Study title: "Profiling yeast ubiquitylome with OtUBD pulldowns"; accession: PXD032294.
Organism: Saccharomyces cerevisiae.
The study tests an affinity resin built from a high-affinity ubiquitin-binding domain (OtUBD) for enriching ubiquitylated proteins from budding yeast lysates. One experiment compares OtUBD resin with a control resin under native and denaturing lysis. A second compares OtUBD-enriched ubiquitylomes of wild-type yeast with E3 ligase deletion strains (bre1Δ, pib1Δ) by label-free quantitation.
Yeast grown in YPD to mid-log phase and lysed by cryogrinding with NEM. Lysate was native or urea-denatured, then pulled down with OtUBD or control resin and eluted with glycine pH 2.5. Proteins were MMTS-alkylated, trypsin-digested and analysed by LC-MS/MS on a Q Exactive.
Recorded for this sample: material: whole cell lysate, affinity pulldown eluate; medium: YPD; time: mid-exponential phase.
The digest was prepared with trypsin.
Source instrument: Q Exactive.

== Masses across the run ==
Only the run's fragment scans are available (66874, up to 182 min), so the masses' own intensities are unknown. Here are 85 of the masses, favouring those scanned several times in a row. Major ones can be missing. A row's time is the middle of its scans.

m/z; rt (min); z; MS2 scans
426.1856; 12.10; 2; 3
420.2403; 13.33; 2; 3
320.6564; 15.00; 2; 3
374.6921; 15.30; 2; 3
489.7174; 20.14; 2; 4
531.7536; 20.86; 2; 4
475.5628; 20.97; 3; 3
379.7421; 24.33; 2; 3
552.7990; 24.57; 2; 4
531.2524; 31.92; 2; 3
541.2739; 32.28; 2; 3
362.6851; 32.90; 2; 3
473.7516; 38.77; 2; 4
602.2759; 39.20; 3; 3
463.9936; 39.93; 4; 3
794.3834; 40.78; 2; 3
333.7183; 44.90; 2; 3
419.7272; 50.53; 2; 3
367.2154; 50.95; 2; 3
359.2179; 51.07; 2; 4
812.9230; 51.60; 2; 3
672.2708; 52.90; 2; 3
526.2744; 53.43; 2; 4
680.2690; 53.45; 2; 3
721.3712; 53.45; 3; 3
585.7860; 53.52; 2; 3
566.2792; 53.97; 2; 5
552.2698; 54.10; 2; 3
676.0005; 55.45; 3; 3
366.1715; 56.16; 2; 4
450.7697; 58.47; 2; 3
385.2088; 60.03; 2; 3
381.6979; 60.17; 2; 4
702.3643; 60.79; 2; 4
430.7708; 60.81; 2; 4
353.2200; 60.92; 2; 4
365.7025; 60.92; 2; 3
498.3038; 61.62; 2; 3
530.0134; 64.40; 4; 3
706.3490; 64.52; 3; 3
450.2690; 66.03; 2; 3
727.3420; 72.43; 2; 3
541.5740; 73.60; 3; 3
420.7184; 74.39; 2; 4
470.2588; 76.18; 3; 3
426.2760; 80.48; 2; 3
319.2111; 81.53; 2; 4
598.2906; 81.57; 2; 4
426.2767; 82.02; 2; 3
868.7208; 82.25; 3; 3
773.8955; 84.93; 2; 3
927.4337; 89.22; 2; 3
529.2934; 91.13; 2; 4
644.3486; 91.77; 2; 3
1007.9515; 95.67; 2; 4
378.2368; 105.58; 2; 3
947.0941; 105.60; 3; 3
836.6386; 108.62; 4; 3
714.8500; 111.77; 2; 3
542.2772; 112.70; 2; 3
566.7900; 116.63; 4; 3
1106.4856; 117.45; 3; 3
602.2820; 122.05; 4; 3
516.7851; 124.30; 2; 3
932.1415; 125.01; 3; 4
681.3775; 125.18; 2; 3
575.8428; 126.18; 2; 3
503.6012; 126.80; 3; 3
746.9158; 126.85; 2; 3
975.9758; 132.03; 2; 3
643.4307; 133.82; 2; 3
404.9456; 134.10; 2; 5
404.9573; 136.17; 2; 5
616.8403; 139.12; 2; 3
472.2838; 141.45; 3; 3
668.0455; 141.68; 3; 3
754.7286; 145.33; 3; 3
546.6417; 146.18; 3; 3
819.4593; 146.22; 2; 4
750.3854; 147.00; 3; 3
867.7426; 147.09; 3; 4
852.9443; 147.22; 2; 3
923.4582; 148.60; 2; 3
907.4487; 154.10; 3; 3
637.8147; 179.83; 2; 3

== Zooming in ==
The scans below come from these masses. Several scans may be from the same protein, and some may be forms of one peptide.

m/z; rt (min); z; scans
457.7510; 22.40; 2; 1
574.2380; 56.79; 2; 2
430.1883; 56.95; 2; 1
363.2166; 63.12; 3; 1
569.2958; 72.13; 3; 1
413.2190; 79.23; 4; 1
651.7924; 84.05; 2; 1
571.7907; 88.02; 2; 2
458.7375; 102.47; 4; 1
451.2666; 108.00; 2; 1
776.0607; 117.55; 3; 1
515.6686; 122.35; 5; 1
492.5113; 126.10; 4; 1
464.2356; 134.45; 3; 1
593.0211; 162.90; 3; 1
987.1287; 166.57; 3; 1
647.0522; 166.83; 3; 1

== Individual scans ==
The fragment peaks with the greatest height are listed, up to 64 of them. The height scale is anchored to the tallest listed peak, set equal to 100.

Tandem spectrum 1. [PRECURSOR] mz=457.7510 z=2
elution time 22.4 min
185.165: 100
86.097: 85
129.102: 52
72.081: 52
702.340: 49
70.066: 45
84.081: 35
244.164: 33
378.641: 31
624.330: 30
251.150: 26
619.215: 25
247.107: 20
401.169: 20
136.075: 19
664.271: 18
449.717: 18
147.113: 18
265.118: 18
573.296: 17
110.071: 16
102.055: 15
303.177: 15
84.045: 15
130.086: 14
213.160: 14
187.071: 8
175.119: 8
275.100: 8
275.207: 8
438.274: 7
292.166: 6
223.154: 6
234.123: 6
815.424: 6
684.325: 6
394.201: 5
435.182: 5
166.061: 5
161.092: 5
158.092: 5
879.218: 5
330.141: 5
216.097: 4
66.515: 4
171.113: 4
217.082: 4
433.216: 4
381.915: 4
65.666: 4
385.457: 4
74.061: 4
Assignments:
* 147.11 = y1
* 244.16 = y2
* 573.30 = y5
* 702.34 = y6
* 815.42 = y7
* 213.16 = b2
* 129.10 = y1-H2O
* 130.09 = y1-NH3
* 684.33 = y6-H2O
* 185.17 = a2
* 216.10 = internal-SQ
* 330.14 = internal-NSQ
* 70.07 = immonium P
* 72.08 = immonium V
* 84.05 = immonium E-H2O
* 84.08 = immonium K-NH3
* 86.10 = immonium L/I
* 102.06 = immonium E
Sequence: VIENSQPK
P(correct): 99%
Next best: nothing close
Source protein: DNA mismatch repair protein HSM3 (HSM3, P38348)

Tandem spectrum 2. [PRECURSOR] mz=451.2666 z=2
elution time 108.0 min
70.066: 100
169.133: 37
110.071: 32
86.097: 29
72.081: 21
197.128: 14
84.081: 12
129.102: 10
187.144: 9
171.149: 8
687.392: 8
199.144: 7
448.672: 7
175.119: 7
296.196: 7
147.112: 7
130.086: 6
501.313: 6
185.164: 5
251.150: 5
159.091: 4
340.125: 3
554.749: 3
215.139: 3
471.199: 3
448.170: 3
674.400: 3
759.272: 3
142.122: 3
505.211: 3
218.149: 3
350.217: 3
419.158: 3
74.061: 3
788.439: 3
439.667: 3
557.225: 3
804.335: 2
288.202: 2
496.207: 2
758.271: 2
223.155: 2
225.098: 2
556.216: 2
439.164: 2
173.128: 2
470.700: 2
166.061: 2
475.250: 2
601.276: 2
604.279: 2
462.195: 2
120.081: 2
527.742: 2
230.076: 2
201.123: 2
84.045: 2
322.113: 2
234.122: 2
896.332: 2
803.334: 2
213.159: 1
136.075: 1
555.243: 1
Assignments:
* 175.12 = y1
* 288.20 = y2
* 501.31 = y4
* 687.39 = y5
* 788.44 = y6
* 215.14 = b2
* 197.13 = b2-H2O
* 187.14 = a2
* 72.08 = immonium V
* 74.06 = immonium T
* 86.10 = immonium L/I
* 159.09 = immonium W
Sequence: LTWNVLR
P(correct): 98%
Next best: nothing close
Source protein: Phosphoribomutase (PRM15, Q03262)

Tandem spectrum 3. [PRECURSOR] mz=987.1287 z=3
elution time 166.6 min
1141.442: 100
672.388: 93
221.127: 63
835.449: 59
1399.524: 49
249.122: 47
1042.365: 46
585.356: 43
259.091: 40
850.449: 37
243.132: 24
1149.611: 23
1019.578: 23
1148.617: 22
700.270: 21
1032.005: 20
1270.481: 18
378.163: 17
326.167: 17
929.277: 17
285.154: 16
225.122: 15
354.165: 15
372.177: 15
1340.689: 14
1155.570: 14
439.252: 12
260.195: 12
Assignments:
* 672.39 = y6
* 835.45 = y7
* 1019.58 = y9
* 1148.62 = y10
* 929.28 = b7
* 1042.37 = b8
* 1141.44 = b9
* 1270.48 = b10
* 1399.52 = b11
* 700.27 = b11²⁺
* 225.12 = internal-EL-H2O
* 243.13 = internal-EL
* 259.09 = internal-EE
* 326.17 = internal-PDL
* 354.17 = internal-EEL-H2O
* 372.18 = internal-EEL
* 439.25 = internal-PDLL
* 1149.61 = y10 iso1
Sequence: [Acetyl]-M[Oxidation]DDDHEQLVEELEAVEAIYPDLLSK
P(correct): 90%
Next best: nothing close
Source protein: Protein IMPACT homolog (YIH1, P25637)

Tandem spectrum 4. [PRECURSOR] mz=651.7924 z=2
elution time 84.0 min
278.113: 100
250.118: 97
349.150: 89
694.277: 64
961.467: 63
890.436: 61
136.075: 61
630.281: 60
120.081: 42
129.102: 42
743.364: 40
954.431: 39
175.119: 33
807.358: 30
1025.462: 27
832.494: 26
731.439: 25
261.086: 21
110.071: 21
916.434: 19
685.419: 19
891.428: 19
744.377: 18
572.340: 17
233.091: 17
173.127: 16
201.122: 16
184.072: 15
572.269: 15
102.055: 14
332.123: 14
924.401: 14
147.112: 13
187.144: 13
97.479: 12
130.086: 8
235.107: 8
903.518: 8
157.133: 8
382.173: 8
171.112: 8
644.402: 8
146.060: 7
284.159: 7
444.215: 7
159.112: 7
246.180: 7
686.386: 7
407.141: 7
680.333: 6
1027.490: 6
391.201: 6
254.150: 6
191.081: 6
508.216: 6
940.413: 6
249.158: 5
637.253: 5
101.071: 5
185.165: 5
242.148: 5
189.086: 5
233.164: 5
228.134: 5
Assignments:
* 175.12 = y1
* 508.22 = y4
* 637.25 = y5
* 694.28 = y6
* 807.36 = y7
* 954.43 = y8
* 1025.46 = y9
* 278.11 = b2
* 349.15 = b3
* 924.40 = b8
* 444.22 = y4-CH4SO
* 630.28 = y6-CH4SO
* 743.36 = y7-CH4SO
* 890.44 = y8-CH4SO
* 961.47 = y9-CH4SO
* 261.09 = b2-NH3
* 332.12 = b3-NH3
* 250.12 = a2
* 171.11 = internal-LG
* 235.11 = internal-YA
* 382.17 = internal-YAF
* 102.06 = immonium E
* 120.08 = immonium F
* 136.08 = immonium Y
Sequence: NYAFLGEEGM[Oxidation]R
P(correct): 99%
Next best: nothing close
Source protein: tRNA threonylcarbamoyladenosine dehydratase 1 (TCD1, P38756)

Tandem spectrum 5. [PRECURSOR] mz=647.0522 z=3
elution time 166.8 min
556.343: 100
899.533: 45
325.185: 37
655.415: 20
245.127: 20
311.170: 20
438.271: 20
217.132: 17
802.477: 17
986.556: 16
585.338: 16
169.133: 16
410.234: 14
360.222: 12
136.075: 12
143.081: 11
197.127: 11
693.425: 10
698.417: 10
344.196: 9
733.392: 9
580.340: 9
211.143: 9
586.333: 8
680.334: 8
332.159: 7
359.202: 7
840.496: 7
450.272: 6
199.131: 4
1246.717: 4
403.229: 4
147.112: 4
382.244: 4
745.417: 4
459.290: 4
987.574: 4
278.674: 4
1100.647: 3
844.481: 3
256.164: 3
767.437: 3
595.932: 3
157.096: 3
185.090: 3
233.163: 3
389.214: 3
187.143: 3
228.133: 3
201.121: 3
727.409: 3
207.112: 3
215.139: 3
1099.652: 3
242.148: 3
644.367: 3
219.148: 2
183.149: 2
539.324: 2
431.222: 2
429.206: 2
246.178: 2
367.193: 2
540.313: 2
Assignments:
* 147.11 = y1
* 246.18 = y2
* 360.22 = y3
* 459.29 = y4
* 556.34 = y5
* 278.67 = y5²⁺
* 655.42 = y6
* 802.48 = y7
* 899.53 = y8
* 450.27 = y8²⁺
* 986.56 = y9
* 1099.65 = y10
* 1246.72 = y11
* 143.08 = b2
* 256.16 = b3
* 580.34 = b6
* 693.43 = b7
* 840.50 = b8
* 539.32 = y5-NH3
* 157.10 = internal-SP-CO
* 169.13 = internal-PV-CO
* 183.15 = internal-LP-CO
* 185.09 = internal-SP
* 197.13 = internal-PV
* 201.12 = internal-IS
* 211.14 = internal-LP
* 217.13 = internal-PF-CO
* 228.13 = internal-VQ
* 242.15 = internal-QL
* 245.13 = internal-PF
* 311.17 = internal-PVN
* 325.19 = internal-PVQ
* 332.16 = internal-SPF
* 344.20 = internal-PFV
* 389.21 = internal-QLF
* 410.23 = internal-VPVN
* 438.27 = internal-LPVQ
* 540.31 = internal-PFVPV
* 585.34 = internal-PVQLF
* 698.42 = internal-PVQLFI
* 1100.65 = y10 iso1
Sequence: AALPVQLFISPFVPVNVK
P(correct): 99%
Next best: nothing close
Source protein: Protein ROD1 (ROD1, Q02805)

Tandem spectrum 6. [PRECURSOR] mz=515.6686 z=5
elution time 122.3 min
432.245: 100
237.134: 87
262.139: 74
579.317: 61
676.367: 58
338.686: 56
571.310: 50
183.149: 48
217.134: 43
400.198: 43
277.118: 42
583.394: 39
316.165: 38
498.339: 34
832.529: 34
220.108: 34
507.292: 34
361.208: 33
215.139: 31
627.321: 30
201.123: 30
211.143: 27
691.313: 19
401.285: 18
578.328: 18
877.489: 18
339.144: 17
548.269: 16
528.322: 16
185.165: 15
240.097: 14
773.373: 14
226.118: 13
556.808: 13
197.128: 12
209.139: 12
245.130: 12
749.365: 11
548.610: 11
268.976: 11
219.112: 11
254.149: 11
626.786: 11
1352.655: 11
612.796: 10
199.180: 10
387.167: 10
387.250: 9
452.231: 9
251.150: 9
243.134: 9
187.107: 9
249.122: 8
Assignments:
* 262.14 = y2
* 361.21 = y3
* 432.25 = y4
* 579.32 = y5
* 676.37 = y6
* 338.69 = y6²⁺
* 237.13 = b2
* 400.20 = b3
* 627.32 = b5
* 626.79 = b10²⁺
* 209.14 = a2
* 316.17 = internal-PFA
Sequence: VHYLNPDHEFVHTPLVPFAVDK
P(correct): 90%
Next best: nothing close
Source protein: Phosphoribomutase (PRM15, Q03262)

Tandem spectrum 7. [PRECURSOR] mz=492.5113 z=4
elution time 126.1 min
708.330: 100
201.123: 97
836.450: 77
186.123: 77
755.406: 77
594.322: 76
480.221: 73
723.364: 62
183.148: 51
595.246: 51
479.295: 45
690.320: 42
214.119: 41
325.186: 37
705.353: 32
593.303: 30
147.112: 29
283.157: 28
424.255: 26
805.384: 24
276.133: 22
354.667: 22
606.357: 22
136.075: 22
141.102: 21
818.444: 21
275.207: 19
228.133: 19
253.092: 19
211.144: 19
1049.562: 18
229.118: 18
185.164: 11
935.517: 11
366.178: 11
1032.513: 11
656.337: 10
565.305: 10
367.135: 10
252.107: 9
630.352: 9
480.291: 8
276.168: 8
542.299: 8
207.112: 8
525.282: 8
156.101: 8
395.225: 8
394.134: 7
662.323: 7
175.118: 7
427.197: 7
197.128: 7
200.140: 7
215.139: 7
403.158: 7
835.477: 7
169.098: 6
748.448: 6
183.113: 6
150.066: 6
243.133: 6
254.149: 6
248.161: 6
Assignments:
* 147.11 = y1
* 275.21 = y2
* 479.30 = y4
* 594.32 = y5
* 723.36 = y6
* 836.45 = y7
* 935.52 = y8
* 1049.56 = y9
* 525.28 = y9²⁺
* 630.35 = y11²⁺
* 229.12 = b2
* 366.18 = b3
* 480.22 = b4
* 593.30 = b5
* 708.33 = b6
* 354.67 = b6²⁺
* 805.38 = b7
* 1032.51 = b9
* 705.35 = y6-H2O
* 818.44 = y7-H2O
* 690.32 = b6-H2O
* 201.12 = a2
* 565.31 = a5
* 183.15 = internal-PL-CO
* 186.12 = internal-NV-CO
* 200.14 = internal-NL-CO
* 211.14 = internal-PL
* 214.12 = internal-NV
* 215.14 = internal-LE-CO
* 228.13 = internal-NL
* 243.13 = internal-LE
* 252.11 = internal-HN
* 253.09 = internal-DH
* 276.17 = internal-FK
* 325.19 = internal-PLN
* 367.14 = internal-DHN
* 424.26 = internal-PLNV
Sequence: IDHNLDPLNVLEN[Deamidated]GFKK
P(correct): 99%
Next best: nothing close
Source protein: Phosphoribomutase (PRM15, Q03262)

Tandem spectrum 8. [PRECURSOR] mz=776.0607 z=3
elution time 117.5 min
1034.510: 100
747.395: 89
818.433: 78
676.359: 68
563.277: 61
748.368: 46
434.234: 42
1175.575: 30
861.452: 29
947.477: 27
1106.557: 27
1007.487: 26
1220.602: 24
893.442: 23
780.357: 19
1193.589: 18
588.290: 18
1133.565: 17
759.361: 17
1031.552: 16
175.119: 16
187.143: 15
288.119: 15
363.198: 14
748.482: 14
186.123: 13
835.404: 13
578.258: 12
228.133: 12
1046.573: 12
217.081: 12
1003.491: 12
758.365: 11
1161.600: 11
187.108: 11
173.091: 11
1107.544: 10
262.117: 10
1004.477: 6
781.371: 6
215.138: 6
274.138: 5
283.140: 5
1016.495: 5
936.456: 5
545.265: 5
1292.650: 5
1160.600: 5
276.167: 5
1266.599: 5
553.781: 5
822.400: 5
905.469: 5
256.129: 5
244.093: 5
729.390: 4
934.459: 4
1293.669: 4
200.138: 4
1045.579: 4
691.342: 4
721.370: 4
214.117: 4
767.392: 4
Assignments:
* 175.12 = y1
* 276.17 = y2
* 363.20 = y3
* 434.23 = y4
* 563.28 = y5
* 676.36 = y6
* 747.40 = y7
* 818.43 = y8
* 947.48 = y9
* 1034.51 = y10
* 1133.57 = y11
* 1220.60 = y12
* 173.09 = b2
* 288.12 = b3
* 780.36 = b9
* 893.44 = b10
* 1007.49 = b11
* 1106.56 = b12
* 553.78 = b12²⁺
* 1193.59 = b13
* 1292.65 = b14
* 545.27 = y5-H2O
* 729.39 = y7-H2O
* 1016.50 = y10-H2O
* 1175.58 = b13-H2O
* 588.29 = b13-H2O²⁺
* 781.37 = b17-H2O²⁺
* 186.12 = internal-NV-CO
* 187.11 = internal-VS
* 200.14 = internal-IN-CO
* 214.12 = internal-NV
* 217.08 = internal-TN[Deamidated]
* 228.13 = internal-IN
* 256.13 = internal-SVS-H2O
* 274.14 = internal-SVS
Sequence: ATN[Deamidated]GGAHGIINVSVSEAAIEASTR
P(correct): 98%
Next best: nothing close
Source protein: Alcohol dehydrogenase 2 (ADH2, P00331)

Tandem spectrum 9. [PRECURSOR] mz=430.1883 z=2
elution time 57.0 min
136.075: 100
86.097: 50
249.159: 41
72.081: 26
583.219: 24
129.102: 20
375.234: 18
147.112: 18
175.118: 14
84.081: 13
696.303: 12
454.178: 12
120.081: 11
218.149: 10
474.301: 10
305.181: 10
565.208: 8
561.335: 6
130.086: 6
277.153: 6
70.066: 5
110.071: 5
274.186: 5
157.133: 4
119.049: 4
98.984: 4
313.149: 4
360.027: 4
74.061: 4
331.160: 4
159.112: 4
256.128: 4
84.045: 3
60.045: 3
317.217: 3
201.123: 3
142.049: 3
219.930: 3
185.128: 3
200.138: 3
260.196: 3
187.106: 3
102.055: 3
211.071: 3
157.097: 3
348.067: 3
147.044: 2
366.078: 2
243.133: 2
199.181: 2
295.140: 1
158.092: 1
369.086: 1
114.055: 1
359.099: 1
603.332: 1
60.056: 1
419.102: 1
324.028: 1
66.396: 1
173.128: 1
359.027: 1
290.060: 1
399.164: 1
Assignments:
* 147.11 = y1
* 218.15 = y2
* 305.18 = y3
* 454.18 = y4
* 583.22 = y5
* 696.30 = y6
* 277.15 = b2
* 129.10 = y1-H2O
* 130.09 = y1-NH3
* 200.14 = y2-H2O
* 201.12 = y2-NH3
* 565.21 = y5-H2O
* 249.16 = a2
* 243.13 = internal-LE
* 348.07 = internal-EC[Methylthio]S-H2O
* 366.08 = internal-EC[Methylthio]S
* 60.05 = immonium S
* 84.05 = immonium E-H2O
* 84.08 = immonium K-NH3
* 86.10 = immonium L/I
* 102.06 = immonium E
* 136.08 = immonium Y
Sequence: YLEC[Methylthio]SAK
P(correct): 99%
Next best: nothing close
Source protein: GTP-binding protein RHO3 (RHO3, Q00245)

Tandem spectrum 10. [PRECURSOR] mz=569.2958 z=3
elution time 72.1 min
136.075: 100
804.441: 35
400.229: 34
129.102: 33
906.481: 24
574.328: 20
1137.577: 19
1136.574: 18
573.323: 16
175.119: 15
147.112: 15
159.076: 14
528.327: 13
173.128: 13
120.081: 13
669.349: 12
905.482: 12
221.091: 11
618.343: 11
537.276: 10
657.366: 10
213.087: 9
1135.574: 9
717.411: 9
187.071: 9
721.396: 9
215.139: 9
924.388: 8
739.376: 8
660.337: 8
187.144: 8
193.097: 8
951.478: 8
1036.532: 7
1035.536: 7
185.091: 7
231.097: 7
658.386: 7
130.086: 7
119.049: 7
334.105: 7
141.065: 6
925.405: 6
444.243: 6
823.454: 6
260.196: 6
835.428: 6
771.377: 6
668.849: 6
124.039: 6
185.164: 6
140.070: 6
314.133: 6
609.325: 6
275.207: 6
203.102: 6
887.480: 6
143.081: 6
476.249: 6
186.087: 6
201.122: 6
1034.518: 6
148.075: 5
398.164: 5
Assignments:
* 147.11 = y1
* 609.33 = y5
* 823.45 = y7
* 143.08 = b2
* 129.10 = y1-H2O
* 130.09 = y1-NH3
* 771.38 = b15-H2O²⁺
* 136.08 = immonium Y
Sequence: AAQKGDSPQTLYELGK
P(correct): 70%
Next best: nothing close
Source protein: Activator of C kinase protein 1 (ACK1, Q07622), if the peptide is right
Probably mixed in: YGM[Oxidation]SITETFEKPQR/3 at m/z 568.27, with y1 175.12, b2 221.09, y3 400.23, y4 528.33, y5 657.37, y6 804.44, y7 905.48, y9 1135.57

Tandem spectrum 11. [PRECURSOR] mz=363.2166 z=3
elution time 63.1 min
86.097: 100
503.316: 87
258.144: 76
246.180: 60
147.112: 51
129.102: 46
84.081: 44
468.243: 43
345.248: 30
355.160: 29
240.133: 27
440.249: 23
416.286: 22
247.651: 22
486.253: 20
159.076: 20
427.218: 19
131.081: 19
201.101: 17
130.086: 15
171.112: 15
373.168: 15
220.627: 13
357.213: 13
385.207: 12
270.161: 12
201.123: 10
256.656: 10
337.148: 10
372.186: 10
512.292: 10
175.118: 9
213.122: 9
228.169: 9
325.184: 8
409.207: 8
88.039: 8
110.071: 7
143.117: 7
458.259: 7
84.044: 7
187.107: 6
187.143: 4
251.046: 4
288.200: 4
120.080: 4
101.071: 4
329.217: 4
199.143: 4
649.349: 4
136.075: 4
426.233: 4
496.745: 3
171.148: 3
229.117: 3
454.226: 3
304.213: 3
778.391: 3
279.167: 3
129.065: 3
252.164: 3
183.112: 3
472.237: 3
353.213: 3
Assignments:
* 147.11 = y1
* 246.18 = y2
* 345.25 = y3
* 416.29 = y4
* 503.32 = y5
* 252.16 = y5²⁺
* 258.14 = b2
* 373.17 = b3
* 486.25 = b4
* 129.10 = y1-H2O
* 130.09 = y1-NH3
* 228.17 = y2-H2O
* 240.13 = b2-H2O
* 355.16 = b3-H2O
* 468.24 = b4-H2O
* 458.26 = a4
* 357.21 = precursor-H2O³⁺
* 131.08 = internal-SA-CO
* 143.12 = internal-AV-CO
* 159.08 = internal-SA
* 171.11 = internal-AV
* 171.15 = internal-VV-CO
* 187.11 = internal-VS
* 199.14 = internal-VV
* 201.12 = internal-DI-CO
* 229.12 = internal-DI
* 84.04 = immonium E-H2O
* 84.08 = immonium K-NH3
* 86.10 = immonium L/I
* 88.04 = immonium D
Sequence: EKDIVSAVVK
P(correct): 99%
Next best: nothing close
Source protein: Alcohol dehydrogenase 2 (ADH2, P00331)

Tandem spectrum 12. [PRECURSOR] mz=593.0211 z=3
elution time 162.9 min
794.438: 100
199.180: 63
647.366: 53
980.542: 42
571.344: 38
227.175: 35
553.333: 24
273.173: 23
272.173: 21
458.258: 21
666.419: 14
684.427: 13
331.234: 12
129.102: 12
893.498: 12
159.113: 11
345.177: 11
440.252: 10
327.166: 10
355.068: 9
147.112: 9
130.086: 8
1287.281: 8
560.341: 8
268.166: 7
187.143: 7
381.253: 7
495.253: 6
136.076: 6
Assignments:
* 147.11 = y1
* 331.23 = y3
* 560.34 = y5
* 647.37 = y6
* 794.44 = y7
* 893.50 = y8
* 980.54 = y9
* 227.18 = b2
* 571.34 = b6
* 684.43 = b7
* 129.10 = y1-H2O
* 130.09 = y1-NH3
* 381.25 = b4-H2O
* 553.33 = b6-H2O
* 666.42 = b7-H2O
* 199.18 = a2
* 345.18 = internal-ATTA
Sequence: LIATTALISVFSTQLAK
P(correct): 99%
Next best: nothing close
Source protein: tRNA threonylcarbamoyladenosine dehydratase 1 (TCD1, P38756)

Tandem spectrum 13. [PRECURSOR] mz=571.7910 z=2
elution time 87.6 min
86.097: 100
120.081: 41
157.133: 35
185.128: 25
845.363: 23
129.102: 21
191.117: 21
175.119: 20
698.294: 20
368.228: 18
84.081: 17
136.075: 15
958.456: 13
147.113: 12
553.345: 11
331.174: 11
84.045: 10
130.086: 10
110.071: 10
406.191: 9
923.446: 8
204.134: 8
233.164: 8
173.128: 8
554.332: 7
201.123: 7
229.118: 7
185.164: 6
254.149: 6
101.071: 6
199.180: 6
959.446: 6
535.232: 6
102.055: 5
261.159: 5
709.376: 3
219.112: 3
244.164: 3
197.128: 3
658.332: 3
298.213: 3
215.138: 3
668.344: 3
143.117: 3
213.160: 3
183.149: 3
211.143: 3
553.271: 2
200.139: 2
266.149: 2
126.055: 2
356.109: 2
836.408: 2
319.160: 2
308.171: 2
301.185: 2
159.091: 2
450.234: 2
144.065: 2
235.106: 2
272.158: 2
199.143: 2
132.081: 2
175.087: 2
Assignments:
* 147.11 = y1
* 204.13 = y2
* 319.16 = y3
* 406.19 = y4
* 535.23 = y5
* 698.29 = y6
* 845.36 = y7
* 958.46 = y8
* 185.13 = b2
* 298.21 = b3
* 129.10 = y1-H2O
* 130.09 = y1-NH3
* 157.13 = a2
* 233.16 = internal-IF-CO
* 261.16 = internal-IF
* 84.05 = immonium E-H2O
* 84.08 = immonium K-NH3
* 86.10 = immonium L/I
* 102.06 = immonium E
* 120.08 = immonium F
* 136.08 = immonium Y
Sequence: AIIFYESN[Deamidated]GK
P(correct): 99%
Next best: nothing close
Source protein: Alcohol dehydrogenase 2 (ADH2, P00331)

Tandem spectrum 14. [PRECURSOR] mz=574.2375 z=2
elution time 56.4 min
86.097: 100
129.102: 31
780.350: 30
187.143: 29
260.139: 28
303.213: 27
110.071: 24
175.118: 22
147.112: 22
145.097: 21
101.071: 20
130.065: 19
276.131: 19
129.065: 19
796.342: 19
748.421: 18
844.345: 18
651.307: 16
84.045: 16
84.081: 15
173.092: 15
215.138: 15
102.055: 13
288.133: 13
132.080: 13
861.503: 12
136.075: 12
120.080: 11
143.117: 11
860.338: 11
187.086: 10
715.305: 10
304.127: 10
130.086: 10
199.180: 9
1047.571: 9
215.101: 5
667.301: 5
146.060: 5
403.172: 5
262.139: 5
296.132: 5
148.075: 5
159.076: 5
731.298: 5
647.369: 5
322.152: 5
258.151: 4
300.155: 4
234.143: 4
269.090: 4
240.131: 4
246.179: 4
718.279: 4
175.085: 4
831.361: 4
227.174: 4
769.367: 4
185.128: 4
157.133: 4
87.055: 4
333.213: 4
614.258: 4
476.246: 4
Assignments: none
Sequence: unidentified

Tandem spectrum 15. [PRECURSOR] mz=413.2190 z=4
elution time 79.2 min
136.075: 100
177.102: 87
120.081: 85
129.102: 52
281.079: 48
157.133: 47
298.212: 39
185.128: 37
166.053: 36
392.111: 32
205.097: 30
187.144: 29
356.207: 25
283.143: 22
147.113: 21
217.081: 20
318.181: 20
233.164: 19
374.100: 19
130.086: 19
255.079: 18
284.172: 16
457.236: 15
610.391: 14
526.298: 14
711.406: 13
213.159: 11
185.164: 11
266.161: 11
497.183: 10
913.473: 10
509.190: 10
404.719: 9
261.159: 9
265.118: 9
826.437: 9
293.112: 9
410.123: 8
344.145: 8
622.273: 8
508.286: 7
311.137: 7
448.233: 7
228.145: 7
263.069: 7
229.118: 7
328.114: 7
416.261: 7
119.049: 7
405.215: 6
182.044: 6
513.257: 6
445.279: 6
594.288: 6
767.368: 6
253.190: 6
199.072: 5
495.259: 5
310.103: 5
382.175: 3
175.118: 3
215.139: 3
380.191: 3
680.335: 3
Compared with scan 13, the neutral mass is about 507.28 Da heavier. The peaks in common include that scan's b2, b3 and y1. Shifted by that mass: scan 13's y2 to 711.41 (y6 here), y3 to 826.44 (y7 here), y4 to 913.47 (y8 here).
Assignments:
* 147.11 = y1
* 284.17 = y2
* 526.30 = y4
* 711.41 = y6
* 356.21 = y6²⁺
* 826.44 = y7
* 913.47 = y8
* 457.24 = y8²⁺
* 185.13 = b2
* 298.21 = b3
* 445.28 = b4
* 129.10 = y1-H2O
* 130.09 = y1-NH3
* 266.16 = y2-H2O
* 508.29 = y4-H2O
* 404.72 = y7-H2O²⁺
* 405.22 = y7-NH3²⁺
* 448.23 = y8-H2O²⁺
* 594.29 = y10-H2O²⁺
* 157.13 = a2
* 199.07 = internal-ES-H2O
* 217.08 = internal-ES
* 233.16 = internal-IF-CO
* 261.16 = internal-IF
* 265.12 = internal-YE-CO
* 283.14 = internal-FY-CO
* 293.11 = internal-YE
* 311.14 = internal-FY
* 380.19 = internal-LEH
* 120.08 = immonium F
* 136.08 = immonium Y
Sequence: AIIFYESN[Deamidated]GKLEHK
P(correct): 99%
Next best: nothing close
Source protein: Alcohol dehydrogenase 2 (ADH2, P00331)

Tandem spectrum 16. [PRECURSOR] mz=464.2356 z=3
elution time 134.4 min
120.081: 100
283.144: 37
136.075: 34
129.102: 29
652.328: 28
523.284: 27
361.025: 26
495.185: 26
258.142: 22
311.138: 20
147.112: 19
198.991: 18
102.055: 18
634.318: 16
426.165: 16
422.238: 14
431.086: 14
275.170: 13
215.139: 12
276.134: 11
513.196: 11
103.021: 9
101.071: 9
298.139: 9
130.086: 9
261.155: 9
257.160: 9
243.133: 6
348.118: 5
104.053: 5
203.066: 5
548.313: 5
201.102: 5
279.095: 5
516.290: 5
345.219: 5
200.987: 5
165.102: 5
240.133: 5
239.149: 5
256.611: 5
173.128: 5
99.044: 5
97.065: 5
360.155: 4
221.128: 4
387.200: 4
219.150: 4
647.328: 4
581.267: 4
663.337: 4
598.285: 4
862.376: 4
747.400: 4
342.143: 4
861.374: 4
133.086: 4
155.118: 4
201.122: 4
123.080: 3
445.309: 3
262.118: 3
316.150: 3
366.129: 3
Assignments:
* 147.11 = y1
* 275.17 = y2
* 422.24 = y3
* 523.28 = y4
* 652.33 = y5
* 311.14 = b2
* 426.17 = b3
* 513.20 = b4
* 129.10 = y1-H2O
* 130.09 = y1-NH3
* 257.16 = y2-H2O
* 258.14 = y2-NH3
* 634.32 = y5-H2O
* 747.40 = y6-H2O
* 495.19 = b4-H2O
* 283.14 = a2
* 173.13 = internal-SI-CO
* 201.12 = internal-SI
* 203.07 = internal-DS
* 215.14 = internal-LE-CO
* 243.13 = internal-LE
* 276.13 = internal-FQ
* 279.10 = internal-YD
* 298.14 = internal-DSI-H2O
* 316.15 = internal-DSI
* 348.12 = internal-YDS-H2O
* 366.13 = internal-YDS
* 101.07 = immonium Q
* 102.06 = immonium E
* 120.08 = immonium F
* 136.08 = immonium Y
Sequence: FYDSILETFQK
P(correct): 99%
Next best: nothing close
Source protein: tRNA threonylcarbamoyladenosine dehydratase 1 (TCD1, P38756)

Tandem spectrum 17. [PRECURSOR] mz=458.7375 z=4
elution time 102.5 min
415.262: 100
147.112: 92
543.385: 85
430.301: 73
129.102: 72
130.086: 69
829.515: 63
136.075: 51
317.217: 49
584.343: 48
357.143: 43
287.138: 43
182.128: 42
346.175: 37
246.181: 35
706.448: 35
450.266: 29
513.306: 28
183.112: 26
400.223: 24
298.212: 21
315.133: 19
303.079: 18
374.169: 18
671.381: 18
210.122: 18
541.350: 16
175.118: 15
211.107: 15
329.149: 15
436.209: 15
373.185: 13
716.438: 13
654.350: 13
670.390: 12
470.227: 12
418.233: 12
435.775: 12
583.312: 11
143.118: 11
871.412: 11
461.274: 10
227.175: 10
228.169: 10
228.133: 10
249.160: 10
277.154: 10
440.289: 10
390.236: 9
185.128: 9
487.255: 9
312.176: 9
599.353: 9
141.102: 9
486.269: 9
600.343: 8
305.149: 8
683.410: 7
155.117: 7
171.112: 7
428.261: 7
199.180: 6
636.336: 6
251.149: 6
Assignments: none
Sequence: unidentified

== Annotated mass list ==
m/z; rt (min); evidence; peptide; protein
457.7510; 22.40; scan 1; VIENSQPK; HSM3
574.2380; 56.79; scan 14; unassigned; -
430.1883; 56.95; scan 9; YLEC[Methylthio]SAK; RHO3
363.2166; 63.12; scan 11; EKDIVSAVVK; ADH2
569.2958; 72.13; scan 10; AAQKGDSPQTLYELGK (uncertain); ACK1, if the peptide is right
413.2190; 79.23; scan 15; AIIFYESN[Deamidated]GKLEHK; ADH2
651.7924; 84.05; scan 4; NYAFLGEEGM[Oxidation]R; TCD1
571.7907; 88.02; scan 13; AIIFYESN[Deamidated]GK; ADH2
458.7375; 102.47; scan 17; unassigned; -
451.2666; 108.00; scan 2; LTWNVLR; PRM15
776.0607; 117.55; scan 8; ATN[Deamidated]GGAHGIINVSVSEAAIEASTR; ADH2
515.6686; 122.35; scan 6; VHYLNPDHEFVHTPLVPFAVDK; PRM15
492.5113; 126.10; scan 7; IDHNLDPLNVLEN[Deamidated]GFKK; PRM15
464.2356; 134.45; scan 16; FYDSILETFQK; TCD1
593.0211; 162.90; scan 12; LIATTALISVFSTQLAK; TCD1
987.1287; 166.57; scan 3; [Acetyl]-M[Oxidation]DDDHEQLVEELEAVEAIYPDLLSK; YIH1
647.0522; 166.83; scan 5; AALPVQLFISPFVPVNVK; ROD1

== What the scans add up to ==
- Scans 2, 6 and 7: 3 peptides of Phosphoribomutase (PRM15, Q03262). These scans cover residues 125-146, 460-476 and 601-607 of its 622 residues.
- Scans 4, 12 and 16: 3 peptides of tRNA threonylcarbamoyladenosine dehydratase 1 (TCD1, P38756). These scans cover residues 8-24, 60-70 and 317-327 of its 429 residues.
- Scans 8, 11, 13 and 15: 4 peptides of Alcohol dehydrogenase 2 (ADH2, P00331). These scans cover residues 9-22 and 225-258 of its 348 residues.